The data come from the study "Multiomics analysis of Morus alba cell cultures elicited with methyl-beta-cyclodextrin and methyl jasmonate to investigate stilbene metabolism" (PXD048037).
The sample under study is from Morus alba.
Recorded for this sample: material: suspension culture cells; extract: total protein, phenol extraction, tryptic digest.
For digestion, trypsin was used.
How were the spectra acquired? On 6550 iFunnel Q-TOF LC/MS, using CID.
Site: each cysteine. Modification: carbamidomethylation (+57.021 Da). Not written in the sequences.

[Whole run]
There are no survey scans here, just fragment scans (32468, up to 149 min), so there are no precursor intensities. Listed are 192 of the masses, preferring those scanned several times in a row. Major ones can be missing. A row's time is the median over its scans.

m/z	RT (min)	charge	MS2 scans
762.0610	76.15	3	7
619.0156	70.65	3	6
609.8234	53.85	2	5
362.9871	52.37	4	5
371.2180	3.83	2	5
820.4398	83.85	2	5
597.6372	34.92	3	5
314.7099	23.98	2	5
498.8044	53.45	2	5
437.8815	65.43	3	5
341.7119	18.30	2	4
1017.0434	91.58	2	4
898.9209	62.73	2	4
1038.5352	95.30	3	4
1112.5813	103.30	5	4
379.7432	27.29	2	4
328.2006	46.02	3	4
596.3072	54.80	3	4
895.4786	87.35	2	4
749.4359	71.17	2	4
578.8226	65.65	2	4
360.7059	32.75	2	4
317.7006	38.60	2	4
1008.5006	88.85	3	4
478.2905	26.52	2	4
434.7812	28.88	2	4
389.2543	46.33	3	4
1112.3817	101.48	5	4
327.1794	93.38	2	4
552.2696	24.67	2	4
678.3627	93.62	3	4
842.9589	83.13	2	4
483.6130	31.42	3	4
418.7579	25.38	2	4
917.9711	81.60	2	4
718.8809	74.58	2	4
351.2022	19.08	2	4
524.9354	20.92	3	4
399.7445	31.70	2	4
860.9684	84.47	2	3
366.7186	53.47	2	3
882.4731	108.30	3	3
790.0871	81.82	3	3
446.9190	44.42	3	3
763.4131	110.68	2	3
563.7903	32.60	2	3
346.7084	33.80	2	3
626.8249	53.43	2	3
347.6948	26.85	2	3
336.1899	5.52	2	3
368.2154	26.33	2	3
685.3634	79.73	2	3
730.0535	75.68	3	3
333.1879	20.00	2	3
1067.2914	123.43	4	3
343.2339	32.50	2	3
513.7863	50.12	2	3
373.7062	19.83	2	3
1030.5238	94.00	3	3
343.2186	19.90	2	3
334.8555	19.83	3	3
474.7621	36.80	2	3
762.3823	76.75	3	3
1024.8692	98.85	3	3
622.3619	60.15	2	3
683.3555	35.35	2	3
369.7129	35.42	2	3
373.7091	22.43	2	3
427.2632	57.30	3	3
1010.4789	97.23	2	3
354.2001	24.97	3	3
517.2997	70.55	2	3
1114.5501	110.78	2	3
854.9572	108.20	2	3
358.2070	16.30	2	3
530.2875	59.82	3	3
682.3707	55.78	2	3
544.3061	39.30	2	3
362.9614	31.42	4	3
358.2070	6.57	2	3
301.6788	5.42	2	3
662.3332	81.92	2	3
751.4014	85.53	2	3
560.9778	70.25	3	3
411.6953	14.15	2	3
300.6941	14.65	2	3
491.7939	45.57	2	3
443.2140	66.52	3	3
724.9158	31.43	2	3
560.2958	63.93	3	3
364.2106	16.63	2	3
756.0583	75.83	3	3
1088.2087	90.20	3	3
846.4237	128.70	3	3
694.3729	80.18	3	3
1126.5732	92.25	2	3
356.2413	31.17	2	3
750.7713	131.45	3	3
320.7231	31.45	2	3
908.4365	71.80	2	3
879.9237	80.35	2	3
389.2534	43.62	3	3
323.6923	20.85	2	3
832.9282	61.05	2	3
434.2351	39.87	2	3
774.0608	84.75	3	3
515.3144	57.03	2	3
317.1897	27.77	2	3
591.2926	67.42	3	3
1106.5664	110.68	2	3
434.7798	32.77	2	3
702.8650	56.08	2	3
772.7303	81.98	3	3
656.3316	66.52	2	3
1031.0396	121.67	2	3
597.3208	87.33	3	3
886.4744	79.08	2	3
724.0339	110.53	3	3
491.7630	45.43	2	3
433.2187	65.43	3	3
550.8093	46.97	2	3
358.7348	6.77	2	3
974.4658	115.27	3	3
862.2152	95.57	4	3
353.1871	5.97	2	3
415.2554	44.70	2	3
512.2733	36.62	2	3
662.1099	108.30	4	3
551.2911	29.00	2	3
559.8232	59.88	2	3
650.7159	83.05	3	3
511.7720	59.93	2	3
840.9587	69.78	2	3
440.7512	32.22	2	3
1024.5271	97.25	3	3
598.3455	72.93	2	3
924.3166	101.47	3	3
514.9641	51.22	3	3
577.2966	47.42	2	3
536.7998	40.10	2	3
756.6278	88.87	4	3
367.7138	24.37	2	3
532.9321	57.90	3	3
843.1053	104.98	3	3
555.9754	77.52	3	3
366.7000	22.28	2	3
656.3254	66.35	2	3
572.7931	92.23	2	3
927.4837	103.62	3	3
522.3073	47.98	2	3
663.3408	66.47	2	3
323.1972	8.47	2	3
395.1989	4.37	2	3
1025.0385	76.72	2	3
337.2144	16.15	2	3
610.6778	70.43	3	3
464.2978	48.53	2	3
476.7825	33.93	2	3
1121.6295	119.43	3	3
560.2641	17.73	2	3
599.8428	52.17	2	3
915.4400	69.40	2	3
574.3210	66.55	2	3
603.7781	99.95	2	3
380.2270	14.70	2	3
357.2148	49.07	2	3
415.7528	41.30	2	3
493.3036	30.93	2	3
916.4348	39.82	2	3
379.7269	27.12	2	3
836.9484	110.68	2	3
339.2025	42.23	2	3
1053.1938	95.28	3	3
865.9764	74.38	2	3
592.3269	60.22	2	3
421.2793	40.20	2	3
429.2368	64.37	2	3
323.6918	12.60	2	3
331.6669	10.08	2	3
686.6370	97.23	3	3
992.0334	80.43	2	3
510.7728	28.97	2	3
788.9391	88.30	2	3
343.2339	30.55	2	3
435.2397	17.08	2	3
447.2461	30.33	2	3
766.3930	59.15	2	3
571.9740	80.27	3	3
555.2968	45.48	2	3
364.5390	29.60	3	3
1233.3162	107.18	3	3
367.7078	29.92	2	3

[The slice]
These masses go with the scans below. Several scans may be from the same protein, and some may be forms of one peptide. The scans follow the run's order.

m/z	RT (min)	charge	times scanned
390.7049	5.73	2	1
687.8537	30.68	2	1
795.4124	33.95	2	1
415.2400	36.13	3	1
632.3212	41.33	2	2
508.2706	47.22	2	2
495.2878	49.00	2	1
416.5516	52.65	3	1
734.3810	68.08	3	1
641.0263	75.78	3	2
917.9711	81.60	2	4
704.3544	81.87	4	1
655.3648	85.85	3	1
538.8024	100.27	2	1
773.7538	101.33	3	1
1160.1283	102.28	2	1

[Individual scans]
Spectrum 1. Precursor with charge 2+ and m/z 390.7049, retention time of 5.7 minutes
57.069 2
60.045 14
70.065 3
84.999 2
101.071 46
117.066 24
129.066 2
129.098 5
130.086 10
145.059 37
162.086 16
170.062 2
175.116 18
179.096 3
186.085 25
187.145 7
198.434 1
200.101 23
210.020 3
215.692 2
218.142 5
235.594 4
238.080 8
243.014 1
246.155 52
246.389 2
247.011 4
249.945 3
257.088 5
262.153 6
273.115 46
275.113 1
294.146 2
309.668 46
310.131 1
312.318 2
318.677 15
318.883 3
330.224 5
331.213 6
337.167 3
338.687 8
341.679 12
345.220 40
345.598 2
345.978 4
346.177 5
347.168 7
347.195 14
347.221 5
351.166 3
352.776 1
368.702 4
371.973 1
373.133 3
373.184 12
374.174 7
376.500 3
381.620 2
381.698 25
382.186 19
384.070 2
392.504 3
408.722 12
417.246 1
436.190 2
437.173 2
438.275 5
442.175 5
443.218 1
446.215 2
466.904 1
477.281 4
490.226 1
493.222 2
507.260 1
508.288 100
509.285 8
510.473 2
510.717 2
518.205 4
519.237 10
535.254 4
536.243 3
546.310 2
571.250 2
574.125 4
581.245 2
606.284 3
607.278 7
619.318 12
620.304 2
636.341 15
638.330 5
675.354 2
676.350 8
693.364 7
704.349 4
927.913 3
Putative peptide: SGQYVAR 0.99
Peak labels: a1 at 60.045, Imm-Q at 101.071, a2 at 117.066, b2 at 145.059, y1 at 175.116, int(GQ) at 186.085, y2 at 246.155, b3 at 273.115, y5(2+) at 318.677, y3 at 345.220, prec-H2O(2+) at 381.698, prec-NH3(2+) at 382.186, b4 at 436.190, y4 at 508.288, b5 at 535.254, b6 at 606.284, y5-NH3 at 619.318, y5 at 636.341, y6-NH3 at 676.350, y6 at 693.364

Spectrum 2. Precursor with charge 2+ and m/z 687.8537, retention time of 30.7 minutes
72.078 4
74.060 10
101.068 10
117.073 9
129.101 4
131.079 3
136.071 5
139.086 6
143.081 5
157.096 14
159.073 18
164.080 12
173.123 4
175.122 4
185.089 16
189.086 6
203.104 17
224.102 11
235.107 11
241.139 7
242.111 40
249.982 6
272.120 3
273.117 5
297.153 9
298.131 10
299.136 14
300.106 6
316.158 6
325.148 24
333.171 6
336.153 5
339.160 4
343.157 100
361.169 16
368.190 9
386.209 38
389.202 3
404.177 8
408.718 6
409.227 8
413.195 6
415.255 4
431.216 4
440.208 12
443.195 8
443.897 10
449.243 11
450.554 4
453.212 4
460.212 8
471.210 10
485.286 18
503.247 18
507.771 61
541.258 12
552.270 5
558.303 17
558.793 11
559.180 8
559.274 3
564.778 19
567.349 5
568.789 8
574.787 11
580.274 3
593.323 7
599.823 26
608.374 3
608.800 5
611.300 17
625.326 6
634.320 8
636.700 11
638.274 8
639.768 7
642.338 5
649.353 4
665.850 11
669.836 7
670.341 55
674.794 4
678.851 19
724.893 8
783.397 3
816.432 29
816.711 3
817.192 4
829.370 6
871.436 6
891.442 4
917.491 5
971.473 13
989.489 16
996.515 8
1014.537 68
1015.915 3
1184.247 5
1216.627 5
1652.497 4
Putative peptide: ASTTPTPAYVPNR 0.99
Peak labels: Imm-T at 74.060, a2 at 131.079, y1 at 175.122, int(ST) at 189.086, int(TT) at 203.104, int(AY) at 235.107, b3-H2O at 242.111, b4-H2O at 343.157, b4 at 361.169, y3 at 386.209, y7(2+) at 408.718, b5-H2O at 440.208, y4 at 485.286, y9(2+) at 507.771, b6-H2O at 541.258, y10(2+) at 558.303, b6 at 559.274, y11-H2O(2+) at 599.823, prec-H2O(2+) at 678.851, y7 at 816.432, y8 at 917.491, b10-H2O at 971.473, b10 at 989.489, y9-H2O at 996.515, y9 at 1014.537, y11 at 1216.627

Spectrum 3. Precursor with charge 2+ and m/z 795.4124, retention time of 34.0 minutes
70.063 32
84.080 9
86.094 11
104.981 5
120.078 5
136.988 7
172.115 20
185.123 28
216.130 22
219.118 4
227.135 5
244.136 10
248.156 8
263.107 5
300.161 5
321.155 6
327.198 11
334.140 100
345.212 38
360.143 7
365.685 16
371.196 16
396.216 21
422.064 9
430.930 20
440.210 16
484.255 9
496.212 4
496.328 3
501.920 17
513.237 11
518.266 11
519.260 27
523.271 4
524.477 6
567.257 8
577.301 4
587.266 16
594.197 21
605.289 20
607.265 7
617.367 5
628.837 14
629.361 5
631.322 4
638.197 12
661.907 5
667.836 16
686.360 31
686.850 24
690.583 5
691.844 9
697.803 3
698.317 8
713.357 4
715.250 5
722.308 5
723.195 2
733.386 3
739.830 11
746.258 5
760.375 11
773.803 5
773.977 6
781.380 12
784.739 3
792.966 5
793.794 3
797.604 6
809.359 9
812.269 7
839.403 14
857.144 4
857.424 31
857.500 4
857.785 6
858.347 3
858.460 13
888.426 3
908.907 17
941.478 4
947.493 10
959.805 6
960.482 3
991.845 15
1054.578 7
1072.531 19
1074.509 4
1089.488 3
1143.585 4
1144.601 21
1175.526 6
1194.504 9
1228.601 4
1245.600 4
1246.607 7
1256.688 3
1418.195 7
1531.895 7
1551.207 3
Putative peptide: AFDLASKPEGAGTPTK 0.99
Peak labels: Imm-P at 70.063, Imm-K-NH3 at 84.080, Imm-L/I at 86.094, Imm-F at 120.078, y2 at 248.156, y3-H2O at 327.198, b3 at 334.140, y3 at 345.212, y10-H2O(2+) at 484.255, b5 at 518.266, b6 at 605.289, y13(2+) at 628.837, y14(2+) at 686.360, b15-H2O(2+) at 713.357, b7 at 733.386, y8 at 760.375, y9 at 857.424, b9-H2O at 941.478, y12 at 1143.585, b13-NH3 at 1228.601, b13 at 1245.600, y13 at 1256.688

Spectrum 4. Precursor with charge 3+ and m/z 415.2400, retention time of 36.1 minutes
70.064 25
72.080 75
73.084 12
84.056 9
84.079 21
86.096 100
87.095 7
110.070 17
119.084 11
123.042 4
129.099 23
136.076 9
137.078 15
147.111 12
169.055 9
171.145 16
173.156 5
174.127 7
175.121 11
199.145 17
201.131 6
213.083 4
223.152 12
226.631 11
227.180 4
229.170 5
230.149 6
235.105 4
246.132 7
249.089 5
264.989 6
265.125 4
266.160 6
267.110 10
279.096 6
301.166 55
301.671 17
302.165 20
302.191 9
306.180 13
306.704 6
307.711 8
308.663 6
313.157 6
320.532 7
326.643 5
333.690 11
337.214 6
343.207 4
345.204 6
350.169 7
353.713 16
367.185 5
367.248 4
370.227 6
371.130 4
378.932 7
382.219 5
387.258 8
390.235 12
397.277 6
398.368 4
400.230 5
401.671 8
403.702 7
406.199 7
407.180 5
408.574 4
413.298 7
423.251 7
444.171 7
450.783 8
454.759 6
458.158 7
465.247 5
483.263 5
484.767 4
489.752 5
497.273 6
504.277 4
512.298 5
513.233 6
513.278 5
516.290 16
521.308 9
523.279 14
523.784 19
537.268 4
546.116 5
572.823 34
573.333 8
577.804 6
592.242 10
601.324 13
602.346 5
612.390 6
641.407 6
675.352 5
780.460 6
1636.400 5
Putative peptide: VVHELKDYLK 0.99
Peak labels: Imm-V at 72.080, Imm-V M+1 at 73.084, Imm-L/I at 86.096, Imm-H at 110.070, Imm-Y at 136.076, y1 at 147.111, b2 at 199.145, y5(2+) at 333.690, b6-NH3(2+) at 345.204, b6(2+) at 353.713, y6(2+) at 390.235, y7(2+) at 454.759, b4 at 465.247, y8(2+) at 523.279, y8(2+) M+1 at 523.784, y9(2+) at 572.823

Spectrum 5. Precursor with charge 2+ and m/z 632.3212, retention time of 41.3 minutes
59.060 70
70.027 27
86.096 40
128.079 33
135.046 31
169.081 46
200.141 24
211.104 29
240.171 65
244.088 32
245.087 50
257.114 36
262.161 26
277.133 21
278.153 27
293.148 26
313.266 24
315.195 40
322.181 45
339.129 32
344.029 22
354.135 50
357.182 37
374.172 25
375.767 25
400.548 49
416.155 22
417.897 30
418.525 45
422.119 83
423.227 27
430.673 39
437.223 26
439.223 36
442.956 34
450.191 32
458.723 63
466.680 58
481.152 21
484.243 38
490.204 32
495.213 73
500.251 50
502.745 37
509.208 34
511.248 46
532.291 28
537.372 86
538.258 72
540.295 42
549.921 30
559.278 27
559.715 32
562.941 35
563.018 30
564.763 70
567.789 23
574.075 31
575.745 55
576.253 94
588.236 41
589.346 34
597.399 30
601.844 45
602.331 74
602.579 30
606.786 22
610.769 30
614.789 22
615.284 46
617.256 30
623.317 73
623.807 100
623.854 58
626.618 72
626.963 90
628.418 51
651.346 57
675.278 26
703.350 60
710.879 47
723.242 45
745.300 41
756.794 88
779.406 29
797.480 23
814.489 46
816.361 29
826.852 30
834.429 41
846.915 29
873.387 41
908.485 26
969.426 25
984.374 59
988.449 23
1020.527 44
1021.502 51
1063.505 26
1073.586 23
Putative peptide: ELNQQLDTFR 0.90
Peak labels: Imm-L/I at 86.096, y2 at 322.181, b3 at 357.182, y3 at 423.227, y8-NH3(2+) at 502.745, y8(2+) at 511.248, y4 at 538.258, y9-NH3(2+) at 559.278, y9(2+) at 567.789, prec-H2O(2+) at 623.317, prec-NH3(2+) at 623.807, y5 at 651.346, y6 at 779.406, y8 at 1021.502

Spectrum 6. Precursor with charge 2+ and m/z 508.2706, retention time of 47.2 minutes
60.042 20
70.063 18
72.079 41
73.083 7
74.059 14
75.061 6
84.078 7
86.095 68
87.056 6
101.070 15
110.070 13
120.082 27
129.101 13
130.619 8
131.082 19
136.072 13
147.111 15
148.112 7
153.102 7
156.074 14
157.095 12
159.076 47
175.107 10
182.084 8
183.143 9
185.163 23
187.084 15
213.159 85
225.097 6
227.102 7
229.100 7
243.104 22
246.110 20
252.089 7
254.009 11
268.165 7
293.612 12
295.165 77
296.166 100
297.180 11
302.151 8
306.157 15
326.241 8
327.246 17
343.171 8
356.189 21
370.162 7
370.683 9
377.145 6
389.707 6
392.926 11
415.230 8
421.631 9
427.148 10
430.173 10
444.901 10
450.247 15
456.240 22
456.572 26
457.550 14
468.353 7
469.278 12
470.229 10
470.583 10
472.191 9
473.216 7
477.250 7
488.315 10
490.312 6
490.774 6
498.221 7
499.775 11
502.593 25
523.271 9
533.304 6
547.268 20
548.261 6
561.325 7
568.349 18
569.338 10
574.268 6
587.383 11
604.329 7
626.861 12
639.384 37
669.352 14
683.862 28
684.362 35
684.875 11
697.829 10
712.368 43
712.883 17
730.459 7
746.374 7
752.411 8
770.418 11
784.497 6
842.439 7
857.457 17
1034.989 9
Putative peptide: TGSMAVLLSH 0.90
Peak labels: Imm-V at 72.079, Imm-V M+1 at 73.083, Imm-T at 74.059, Imm-L/I at 86.095, Imm-H at 110.070, a2 at 131.082, y1 at 156.074, b2 at 159.076, y2-H2O at 225.097, y2 at 243.104, b3 at 246.110, int(MAV) at 302.151, int(VLL) at 326.241, y3 at 356.189, b4 at 377.145, b5-H2O at 430.173, y4 at 469.278, y5 at 568.349, y6 at 639.384, y7-H2O at 752.411, y7 at 770.418, b9-H2O at 842.439, y8 at 857.457

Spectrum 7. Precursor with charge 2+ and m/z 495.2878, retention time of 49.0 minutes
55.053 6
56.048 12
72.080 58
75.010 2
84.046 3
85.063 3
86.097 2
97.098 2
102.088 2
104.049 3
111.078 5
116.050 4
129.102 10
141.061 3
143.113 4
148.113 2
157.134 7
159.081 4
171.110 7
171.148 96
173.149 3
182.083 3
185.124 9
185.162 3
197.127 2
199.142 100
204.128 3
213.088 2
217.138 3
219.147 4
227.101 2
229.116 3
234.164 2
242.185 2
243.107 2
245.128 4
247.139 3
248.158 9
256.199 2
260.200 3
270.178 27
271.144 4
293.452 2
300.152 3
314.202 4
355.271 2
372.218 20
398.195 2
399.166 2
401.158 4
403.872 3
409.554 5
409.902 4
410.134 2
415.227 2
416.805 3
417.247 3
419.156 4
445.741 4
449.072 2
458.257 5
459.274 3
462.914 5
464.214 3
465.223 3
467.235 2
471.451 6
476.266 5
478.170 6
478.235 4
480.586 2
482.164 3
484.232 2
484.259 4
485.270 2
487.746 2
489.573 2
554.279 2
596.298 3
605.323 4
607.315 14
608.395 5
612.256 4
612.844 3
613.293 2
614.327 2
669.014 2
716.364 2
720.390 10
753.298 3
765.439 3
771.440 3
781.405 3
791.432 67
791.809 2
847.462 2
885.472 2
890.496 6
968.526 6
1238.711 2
Putative peptide: VVAIMLDTK 0.99
Peak labels: Imm-V at 72.080, Imm-L/I at 86.097, Imm-M at 104.049, y1-H2O at 129.102, int(VA) at 171.110, a2 at 171.148, b2 at 199.142, int(LD) at 229.116, a3 at 242.185, int(IM) at 245.128, y2 at 248.158, b3 at 270.178, y4-H2O at 458.257, y4 at 476.266, y5 at 607.315, y6 at 720.390, y7 at 791.432, y8 at 890.496

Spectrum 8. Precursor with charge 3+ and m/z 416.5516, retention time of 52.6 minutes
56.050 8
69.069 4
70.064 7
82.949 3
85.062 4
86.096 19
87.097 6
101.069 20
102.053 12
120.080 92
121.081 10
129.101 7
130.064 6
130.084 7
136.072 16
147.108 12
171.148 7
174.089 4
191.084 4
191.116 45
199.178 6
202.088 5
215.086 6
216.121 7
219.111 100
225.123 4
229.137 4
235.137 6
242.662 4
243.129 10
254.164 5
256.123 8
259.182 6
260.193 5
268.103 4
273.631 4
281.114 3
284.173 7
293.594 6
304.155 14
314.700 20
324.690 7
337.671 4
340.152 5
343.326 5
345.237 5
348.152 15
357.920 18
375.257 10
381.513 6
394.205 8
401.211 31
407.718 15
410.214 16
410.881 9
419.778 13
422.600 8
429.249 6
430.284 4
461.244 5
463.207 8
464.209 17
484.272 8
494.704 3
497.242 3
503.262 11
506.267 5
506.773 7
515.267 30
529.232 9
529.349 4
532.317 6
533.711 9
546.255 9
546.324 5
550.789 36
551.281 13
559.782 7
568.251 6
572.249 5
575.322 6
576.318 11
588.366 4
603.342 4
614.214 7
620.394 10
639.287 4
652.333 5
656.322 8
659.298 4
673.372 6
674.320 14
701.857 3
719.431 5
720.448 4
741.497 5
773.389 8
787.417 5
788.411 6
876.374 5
Putative peptide: FAELIQDFHK 0.99
Peak labels: Imm-L/I at 86.096, Imm-Q at 101.069, Imm-F at 120.080, y1-H2O at 129.101, y1-NH3 at 130.084, a2 at 191.116, y3(2+) at 216.121, b2 at 219.111, y4(2+) at 273.631, y2 at 284.173, y5(2+) at 337.671, b3 at 348.152, y6(2+) at 394.205, prec-NH3(3+) at 410.881, b4 at 461.244, int(ELIQ) at 484.272, y8-H2O(2+) at 506.267, y8(2+) at 515.267, y4-NH3 at 529.232, y4 at 546.255, y9(2+) at 550.789, b9(2+) at 551.281, y5-H2O at 656.322, y5 at 674.320, y6 at 787.417

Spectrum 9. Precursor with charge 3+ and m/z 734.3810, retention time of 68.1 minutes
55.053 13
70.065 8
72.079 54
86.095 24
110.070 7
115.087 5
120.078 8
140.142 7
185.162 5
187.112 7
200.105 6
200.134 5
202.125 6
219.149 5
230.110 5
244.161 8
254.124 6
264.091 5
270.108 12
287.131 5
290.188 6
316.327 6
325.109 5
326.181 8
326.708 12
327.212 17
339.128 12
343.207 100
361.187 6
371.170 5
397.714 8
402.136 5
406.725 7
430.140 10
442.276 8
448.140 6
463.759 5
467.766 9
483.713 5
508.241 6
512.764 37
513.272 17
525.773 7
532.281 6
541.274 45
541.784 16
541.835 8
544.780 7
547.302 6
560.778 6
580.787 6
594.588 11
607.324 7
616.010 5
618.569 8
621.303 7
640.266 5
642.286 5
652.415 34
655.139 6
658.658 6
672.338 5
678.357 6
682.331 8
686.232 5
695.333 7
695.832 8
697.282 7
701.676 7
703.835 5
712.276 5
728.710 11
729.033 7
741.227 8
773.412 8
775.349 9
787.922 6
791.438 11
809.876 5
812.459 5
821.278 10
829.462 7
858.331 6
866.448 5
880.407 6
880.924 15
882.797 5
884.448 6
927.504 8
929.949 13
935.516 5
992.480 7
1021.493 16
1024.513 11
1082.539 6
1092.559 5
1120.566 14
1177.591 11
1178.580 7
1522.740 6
Putative peptide: ADAVHLAIDDVGPDCPLVPAR 0.90
Peak labels: Imm-P at 70.065, Imm-V at 72.079, Imm-L/I at 86.095, Imm-H at 110.070, a3 at 230.110, int(GPD) at 270.108, y3-NH3 at 326.181, y6(2+) at 326.708, y3 at 343.207, y7(2+) at 406.725, int(GPDC) at 430.140, y4 at 442.276, y9(2+) at 512.764, y10(2+) at 541.274, b11(2+) at 560.778, b6 at 607.324, y6 at 652.415, b7 at 678.357, b14(2+) at 695.333, b14(2+) M+1 at 695.832, b15(2+) at 775.349, b8 at 791.438, b17(2+) at 880.407, b18(2+) at 929.949, b10 at 1021.493, y9 at 1024.513, a11 at 1092.559, b11 at 1120.566, b12 at 1177.591

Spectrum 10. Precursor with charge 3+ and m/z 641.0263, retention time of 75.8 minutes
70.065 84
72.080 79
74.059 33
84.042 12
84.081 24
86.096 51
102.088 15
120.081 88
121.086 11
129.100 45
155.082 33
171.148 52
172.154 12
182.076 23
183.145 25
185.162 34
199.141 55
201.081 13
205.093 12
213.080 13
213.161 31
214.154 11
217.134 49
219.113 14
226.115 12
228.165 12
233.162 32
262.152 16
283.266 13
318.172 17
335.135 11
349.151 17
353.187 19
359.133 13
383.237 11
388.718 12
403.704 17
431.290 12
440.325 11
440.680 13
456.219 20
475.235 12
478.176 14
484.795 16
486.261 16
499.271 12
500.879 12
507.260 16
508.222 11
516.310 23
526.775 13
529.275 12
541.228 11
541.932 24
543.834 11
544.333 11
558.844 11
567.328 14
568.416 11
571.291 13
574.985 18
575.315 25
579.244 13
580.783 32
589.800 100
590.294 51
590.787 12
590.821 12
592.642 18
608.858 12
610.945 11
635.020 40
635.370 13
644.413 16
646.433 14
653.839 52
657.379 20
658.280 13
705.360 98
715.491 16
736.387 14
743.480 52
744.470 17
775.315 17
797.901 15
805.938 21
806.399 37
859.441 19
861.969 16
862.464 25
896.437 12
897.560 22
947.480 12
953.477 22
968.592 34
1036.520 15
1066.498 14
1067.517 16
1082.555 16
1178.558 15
Putative peptide: KVVLFGVPGAFTPTCSLK 0.99
Peak labels: Imm-P at 70.065, Imm-V at 72.080, y1(2+) at 74.059, Imm-K-NH3 at 84.081, Imm-L/I at 86.096, Imm-F at 120.081, Imm-F M+1 at 121.086, int(PG) at 155.082, int(VL) at 213.161, int(AF) at 219.113, y6(2+) at 353.187, y7(2+) at 403.704, b4 at 440.325, b10(2+) at 484.795, y4 at 507.260, int(PGAFTP) at 571.291, y11-H2O(2+) at 580.783, y11(2+) at 589.800, y5-H2O at 590.294, b12(2+) at 608.858, prec-H2O(3+) at 635.020, b6 at 644.413, b13(2+) at 657.379, y6 at 705.360, a7 at 715.491, b7 at 743.480, y7 at 806.399, b9 at 897.560, y8 at 953.477, b10 at 968.592

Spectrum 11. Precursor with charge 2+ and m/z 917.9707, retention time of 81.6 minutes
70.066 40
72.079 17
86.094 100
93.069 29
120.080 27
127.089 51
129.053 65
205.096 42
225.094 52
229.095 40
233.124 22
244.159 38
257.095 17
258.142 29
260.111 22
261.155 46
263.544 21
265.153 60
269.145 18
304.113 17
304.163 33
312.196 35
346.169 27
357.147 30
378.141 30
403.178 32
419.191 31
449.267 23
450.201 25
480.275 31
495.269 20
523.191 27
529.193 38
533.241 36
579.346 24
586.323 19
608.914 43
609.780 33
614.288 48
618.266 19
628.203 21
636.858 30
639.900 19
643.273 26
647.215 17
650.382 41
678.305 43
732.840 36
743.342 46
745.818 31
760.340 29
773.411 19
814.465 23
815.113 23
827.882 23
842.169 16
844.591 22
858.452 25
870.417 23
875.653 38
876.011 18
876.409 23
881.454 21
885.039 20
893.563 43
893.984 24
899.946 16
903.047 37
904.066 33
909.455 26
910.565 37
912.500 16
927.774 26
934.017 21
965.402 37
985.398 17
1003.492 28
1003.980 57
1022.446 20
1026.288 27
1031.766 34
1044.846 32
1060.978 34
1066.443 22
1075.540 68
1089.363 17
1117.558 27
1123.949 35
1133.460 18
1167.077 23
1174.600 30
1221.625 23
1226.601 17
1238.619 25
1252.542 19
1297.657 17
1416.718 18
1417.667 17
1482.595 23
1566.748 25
Putative peptide: FGVDNKVDFYAVSFVK 0.90
Peak labels: Imm-V at 72.079, Imm-F at 120.080, b2 at 205.096, b3 at 304.163, b4 at 419.191, y4 at 480.275, y5 at 579.346, y6 at 650.382, prec-NH3(2+) at 909.455, y9 at 1075.540, y10 at 1174.600

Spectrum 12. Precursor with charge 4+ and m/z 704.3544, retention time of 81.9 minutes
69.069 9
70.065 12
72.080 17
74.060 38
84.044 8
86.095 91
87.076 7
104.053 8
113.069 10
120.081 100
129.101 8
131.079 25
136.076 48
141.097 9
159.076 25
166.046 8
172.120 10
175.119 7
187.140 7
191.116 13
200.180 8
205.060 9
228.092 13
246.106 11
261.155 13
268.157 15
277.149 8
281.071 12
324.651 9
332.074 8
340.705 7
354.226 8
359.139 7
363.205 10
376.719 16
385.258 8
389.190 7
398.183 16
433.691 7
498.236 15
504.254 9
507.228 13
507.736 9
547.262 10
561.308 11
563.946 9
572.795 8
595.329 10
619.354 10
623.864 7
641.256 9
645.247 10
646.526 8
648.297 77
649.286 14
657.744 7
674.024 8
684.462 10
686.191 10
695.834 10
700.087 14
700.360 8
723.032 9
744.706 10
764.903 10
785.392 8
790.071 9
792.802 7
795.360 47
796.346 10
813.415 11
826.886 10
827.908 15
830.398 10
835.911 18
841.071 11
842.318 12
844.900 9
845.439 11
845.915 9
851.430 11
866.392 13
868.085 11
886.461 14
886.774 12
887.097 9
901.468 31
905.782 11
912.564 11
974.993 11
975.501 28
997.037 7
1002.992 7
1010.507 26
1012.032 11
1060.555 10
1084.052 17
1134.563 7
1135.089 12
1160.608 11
Putative peptide: TGSMAVLLSHYRPSSTIFAFTNEER 0.90
Peak labels: Imm-P at 70.065, Imm-V at 72.080, a1 at 74.060, Imm-E-H2O at 84.044, Imm-L/I at 86.095, Imm-M at 104.053, Imm-F at 120.081, a2 at 131.079, Imm-Y at 136.076, b2 at 159.076, y1 at 175.119, b3-H2O at 228.092, b3 at 246.106, y5(2+) at 324.651, b4-H2O at 359.139, y6(2+) at 398.183, y8-H2O(2+) at 498.236, int(YRPS) at 504.254, y8(2+) at 507.228, b6 at 547.262, y5 at 648.297, b19(3+) at 674.024, prec-NH3(4+) at 700.087, b20(3+) at 723.032, b15-H2O(2+) at 785.392, y6 at 795.360, y21(3+) at 813.415, y14(2+) at 827.908, b16-H2O(2+) at 835.911, y7 at 866.392, b17(2+) at 901.468, b18(2+) at 974.993, b19(2+) at 1010.507, b20(2+) at 1084.052, b21(2+) at 1134.563

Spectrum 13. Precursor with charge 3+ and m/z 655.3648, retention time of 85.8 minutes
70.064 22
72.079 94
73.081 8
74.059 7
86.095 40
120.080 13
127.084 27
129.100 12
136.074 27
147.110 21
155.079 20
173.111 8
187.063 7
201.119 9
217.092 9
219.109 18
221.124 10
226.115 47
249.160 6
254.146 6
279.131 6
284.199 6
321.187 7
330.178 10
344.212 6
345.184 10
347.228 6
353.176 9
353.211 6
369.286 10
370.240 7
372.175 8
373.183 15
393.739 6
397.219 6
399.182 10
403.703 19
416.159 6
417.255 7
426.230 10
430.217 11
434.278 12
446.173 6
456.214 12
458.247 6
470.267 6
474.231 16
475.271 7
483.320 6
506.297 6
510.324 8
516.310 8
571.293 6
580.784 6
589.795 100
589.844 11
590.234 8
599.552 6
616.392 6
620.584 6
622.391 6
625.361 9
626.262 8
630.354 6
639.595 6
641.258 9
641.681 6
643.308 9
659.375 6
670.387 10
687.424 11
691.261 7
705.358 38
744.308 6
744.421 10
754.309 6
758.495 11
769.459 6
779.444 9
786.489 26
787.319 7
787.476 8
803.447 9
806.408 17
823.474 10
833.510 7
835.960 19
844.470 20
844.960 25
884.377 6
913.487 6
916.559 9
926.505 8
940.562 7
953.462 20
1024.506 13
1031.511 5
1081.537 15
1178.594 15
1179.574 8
Against scan 10, this peptide measures about 43.02 Da heavier. Recurring here: scan 10's y1(2+), y6, y7, y7(2+), y8 and y11(2+). Shifted by that mass, divided by the ion's charge: that scan's b6 to 687.424, b7 to 786.489, b9 to 940.562, b10(2+) to 506.297, b12(2+) to 630.354.
Putative peptide: K[+43.0058]VVLFGVPGAFTPTCSLK 0.75; or [+43.0058]-KVVLFGVPGAFTPTCSLK 0.15
The site of the modification is ambiguous.
Peak labels (best match): Imm-P at 70.064, Imm-V at 72.079, y1(2+) at 74.059, Imm-L/I at 86.095, Imm-F at 120.080, b2-H2O(2+) at 127.084, int(PG) at 155.079, b2-NH3 at 254.146, b6(2+) at 344.212, y3 at 347.228, b3 at 370.240, int(PGAF) at 373.183, y7(2+) at 403.703, int(PGAFT) at 474.231, b4 at 483.320, b10(2+) at 506.297, y11-H2O(2+) at 580.784, y11(2+) at 589.795, b12(2+) at 630.354, b6-NH3 at 670.387, b6 at 687.424, y6 at 705.358, b7-NH3 at 769.459, b7 at 786.489, y7 at 806.408, b9 at 940.562, y8 at 953.462, y9 at 1024.506, y10 at 1081.537, y11 at 1178.594

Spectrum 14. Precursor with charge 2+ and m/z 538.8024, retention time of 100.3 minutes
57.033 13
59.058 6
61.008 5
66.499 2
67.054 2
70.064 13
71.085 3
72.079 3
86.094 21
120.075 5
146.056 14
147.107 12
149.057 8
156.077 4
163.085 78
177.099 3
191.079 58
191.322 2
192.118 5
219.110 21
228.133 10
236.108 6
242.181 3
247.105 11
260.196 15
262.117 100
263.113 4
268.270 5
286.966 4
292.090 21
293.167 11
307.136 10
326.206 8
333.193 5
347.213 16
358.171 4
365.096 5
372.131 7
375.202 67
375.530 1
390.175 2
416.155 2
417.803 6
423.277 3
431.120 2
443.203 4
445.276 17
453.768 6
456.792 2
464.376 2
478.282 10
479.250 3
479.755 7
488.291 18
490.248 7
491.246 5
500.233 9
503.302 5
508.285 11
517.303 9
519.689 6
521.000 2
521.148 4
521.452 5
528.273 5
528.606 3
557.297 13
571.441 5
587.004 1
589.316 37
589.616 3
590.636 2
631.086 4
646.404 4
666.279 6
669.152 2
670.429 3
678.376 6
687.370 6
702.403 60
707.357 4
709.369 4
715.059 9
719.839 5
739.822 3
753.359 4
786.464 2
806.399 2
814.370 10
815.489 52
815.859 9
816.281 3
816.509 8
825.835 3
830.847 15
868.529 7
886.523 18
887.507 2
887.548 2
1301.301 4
Putative peptide: [+43.0058]-FALLVDDLK 0.90
Peak labels: Imm-V at 72.079, Imm-L/I at 86.094, a1 at 163.085, b1 at 191.079, y2 at 260.196, b2 at 262.117, a3 at 347.213, b3 at 375.202, b4 at 488.291, y4 at 490.248, y5 at 589.316, y6 at 702.403, y7 at 815.489, y8 at 886.523

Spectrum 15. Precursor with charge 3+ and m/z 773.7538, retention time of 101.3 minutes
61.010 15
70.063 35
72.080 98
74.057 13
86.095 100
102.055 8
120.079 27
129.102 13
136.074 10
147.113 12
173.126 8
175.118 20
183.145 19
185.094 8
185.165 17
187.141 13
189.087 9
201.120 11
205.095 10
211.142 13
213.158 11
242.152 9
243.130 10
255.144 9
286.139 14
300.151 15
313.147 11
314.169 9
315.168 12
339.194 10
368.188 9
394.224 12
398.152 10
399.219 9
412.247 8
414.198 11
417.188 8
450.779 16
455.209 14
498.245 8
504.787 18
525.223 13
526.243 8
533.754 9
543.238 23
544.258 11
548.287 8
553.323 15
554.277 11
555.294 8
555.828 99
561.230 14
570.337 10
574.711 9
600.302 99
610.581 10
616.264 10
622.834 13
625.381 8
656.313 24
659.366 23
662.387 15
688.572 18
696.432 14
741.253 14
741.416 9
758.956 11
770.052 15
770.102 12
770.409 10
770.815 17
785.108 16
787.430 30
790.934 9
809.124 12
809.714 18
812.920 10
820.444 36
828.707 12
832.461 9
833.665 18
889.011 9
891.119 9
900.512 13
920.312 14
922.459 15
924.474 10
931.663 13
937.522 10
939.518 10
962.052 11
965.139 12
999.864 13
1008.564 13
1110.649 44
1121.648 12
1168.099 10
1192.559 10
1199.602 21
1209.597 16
Putative peptide: GDLGAELPIEDVPLLQEEIIR 0.90
Peak labels: Imm-P at 70.063, Imm-V at 72.080, Imm-L/I at 86.095, Imm-E at 102.055, y1 at 175.118, int(LGA) at 242.152, b3 at 286.139, int(AEL) at 314.169, b5 at 414.198, int(PIED) at 455.209, b6-H2O at 525.223, b6 at 543.238, int(PIEDV) at 554.277, y9(2+) at 555.828, y5 at 659.366, y6-NH3 at 770.409, y6 at 787.430, y14(2+) at 832.461, y15(2+) at 889.011, y7 at 900.512, y18-H2O(2+) at 1008.564, y9 at 1110.649, b12 at 1209.597

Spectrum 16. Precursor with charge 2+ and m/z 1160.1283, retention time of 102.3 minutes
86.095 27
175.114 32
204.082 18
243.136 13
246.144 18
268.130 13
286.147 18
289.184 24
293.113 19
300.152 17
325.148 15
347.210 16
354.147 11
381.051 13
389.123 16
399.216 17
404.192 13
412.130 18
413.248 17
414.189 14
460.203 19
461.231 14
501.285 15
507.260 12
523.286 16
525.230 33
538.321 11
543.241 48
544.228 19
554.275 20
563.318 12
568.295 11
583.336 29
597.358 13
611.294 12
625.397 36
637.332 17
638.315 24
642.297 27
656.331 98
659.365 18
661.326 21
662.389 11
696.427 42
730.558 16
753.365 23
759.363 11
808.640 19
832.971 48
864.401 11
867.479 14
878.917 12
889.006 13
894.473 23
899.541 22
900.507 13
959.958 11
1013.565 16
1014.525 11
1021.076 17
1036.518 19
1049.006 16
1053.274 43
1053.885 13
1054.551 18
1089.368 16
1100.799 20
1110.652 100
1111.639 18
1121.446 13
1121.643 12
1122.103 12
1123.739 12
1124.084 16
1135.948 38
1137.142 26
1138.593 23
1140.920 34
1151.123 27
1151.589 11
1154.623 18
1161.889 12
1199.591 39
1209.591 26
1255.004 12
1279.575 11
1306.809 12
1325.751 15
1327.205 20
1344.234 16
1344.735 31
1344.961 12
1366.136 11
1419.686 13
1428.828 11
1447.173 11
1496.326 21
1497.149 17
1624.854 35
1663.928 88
The same neutral mass as scan 15, in a different charge state. Shared peaks include scan 15's b6, b12, y5, y7, y9 and y15(2+).
Putative peptide: GDLGAELPIEDVPLLQEEIIR 0.90
Peak labels: Imm-L/I at 86.095, b3-H2O at 268.130, b4-H2O at 325.148, b6-H2O at 525.230, b6 at 543.241, b7-H2O at 638.315, b7 at 656.331, y5 at 659.365, b8 at 753.365, y15(2+) at 889.006, y7 at 900.507, y9 at 1110.652, prec-H2O(2+) at 1151.123, b12 at 1209.591, y14 at 1663.928

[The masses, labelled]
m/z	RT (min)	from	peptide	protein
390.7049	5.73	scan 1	SGQYVAR	NAD(P)-binding domain-containing protein (W9SIH0)
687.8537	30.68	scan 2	ASTTPTPAYVPNR	Putative G3BP-like protein (W9S1W5)
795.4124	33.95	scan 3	AFDLASKPEGAGTPTK	NAD(P)-binding domain-containing protein (W9SIH0)
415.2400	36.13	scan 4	VVHELKDYLK	Pyruvate kinase (W9RWF7)
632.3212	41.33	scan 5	ELNQQLDTFR	NAB domain-containing protein (W9SEL6)
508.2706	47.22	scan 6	TGSMAVLLSH	Pyruvate kinase (W9RWF7)
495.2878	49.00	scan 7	VVAIMLDTK	Pyruvate kinase (W9RWF7)
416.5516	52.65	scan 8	FAELIQDFHK	NAB domain-containing protein (W9SEL6)
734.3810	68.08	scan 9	ADAVHLAIDDVGPDCPLVPAR	Probable 6-phosphogluconolactonase (W9QW99)
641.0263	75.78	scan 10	KVVLFGVPGAFTPTCSLK	Glutaredoxin-dependent peroxiredoxin (W9SEV0)
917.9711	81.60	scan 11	FGVDNKVDFYAVSFVK	a variant or close relative of Pyruvate kinase (W9RWF7)
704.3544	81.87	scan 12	TGSMAVLLSHYRPSSTIFAFTNEER	Pyruvate kinase (W9RWF7)
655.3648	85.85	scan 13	K[+43.0058]VVLFGVPGAFTPTCSLK (site uncertain)	Glutaredoxin-dependent peroxiredoxin (W9SEV0)
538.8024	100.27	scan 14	[+43.0058]-FALLVDDLK	Glutaredoxin-dependent peroxiredoxin (W9SEV0)
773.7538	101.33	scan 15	GDLGAELPIEDVPLLQEEIIR	Pyruvate kinase (W9RWF7)
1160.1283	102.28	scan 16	GDLGAELPIEDVPLLQEEIIR	Pyruvate kinase (W9RWF7)

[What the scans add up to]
- Scans 1 and 3: 2 peptides of NAD(P)-binding domain-containing protein (L484_021269, W9SIH0, Morus notabilis). These scans cover residues 98-104 and 295-310 of its 323 residues.
- Scans 4, 6, 7, 11, 12, 15 and 16: 6 peptides of Pyruvate kinase (L484_023313, W9RWF7, Morus notabilis) or of its close relatives.
- Scans 5 and 8: 2 peptides of NAB domain-containing protein (L484_012068, W9SEL6, Morus notabilis). These scans cover residues 60-69 and 200-209 of its 1808 residues.
- Scans 10, 13 and 14: 2 peptides of Glutaredoxin-dependent peroxiredoxin (L484_001936, W9SEV0, Morus notabilis). These scans cover residues 37-54 and 130-138 of its 162 residues.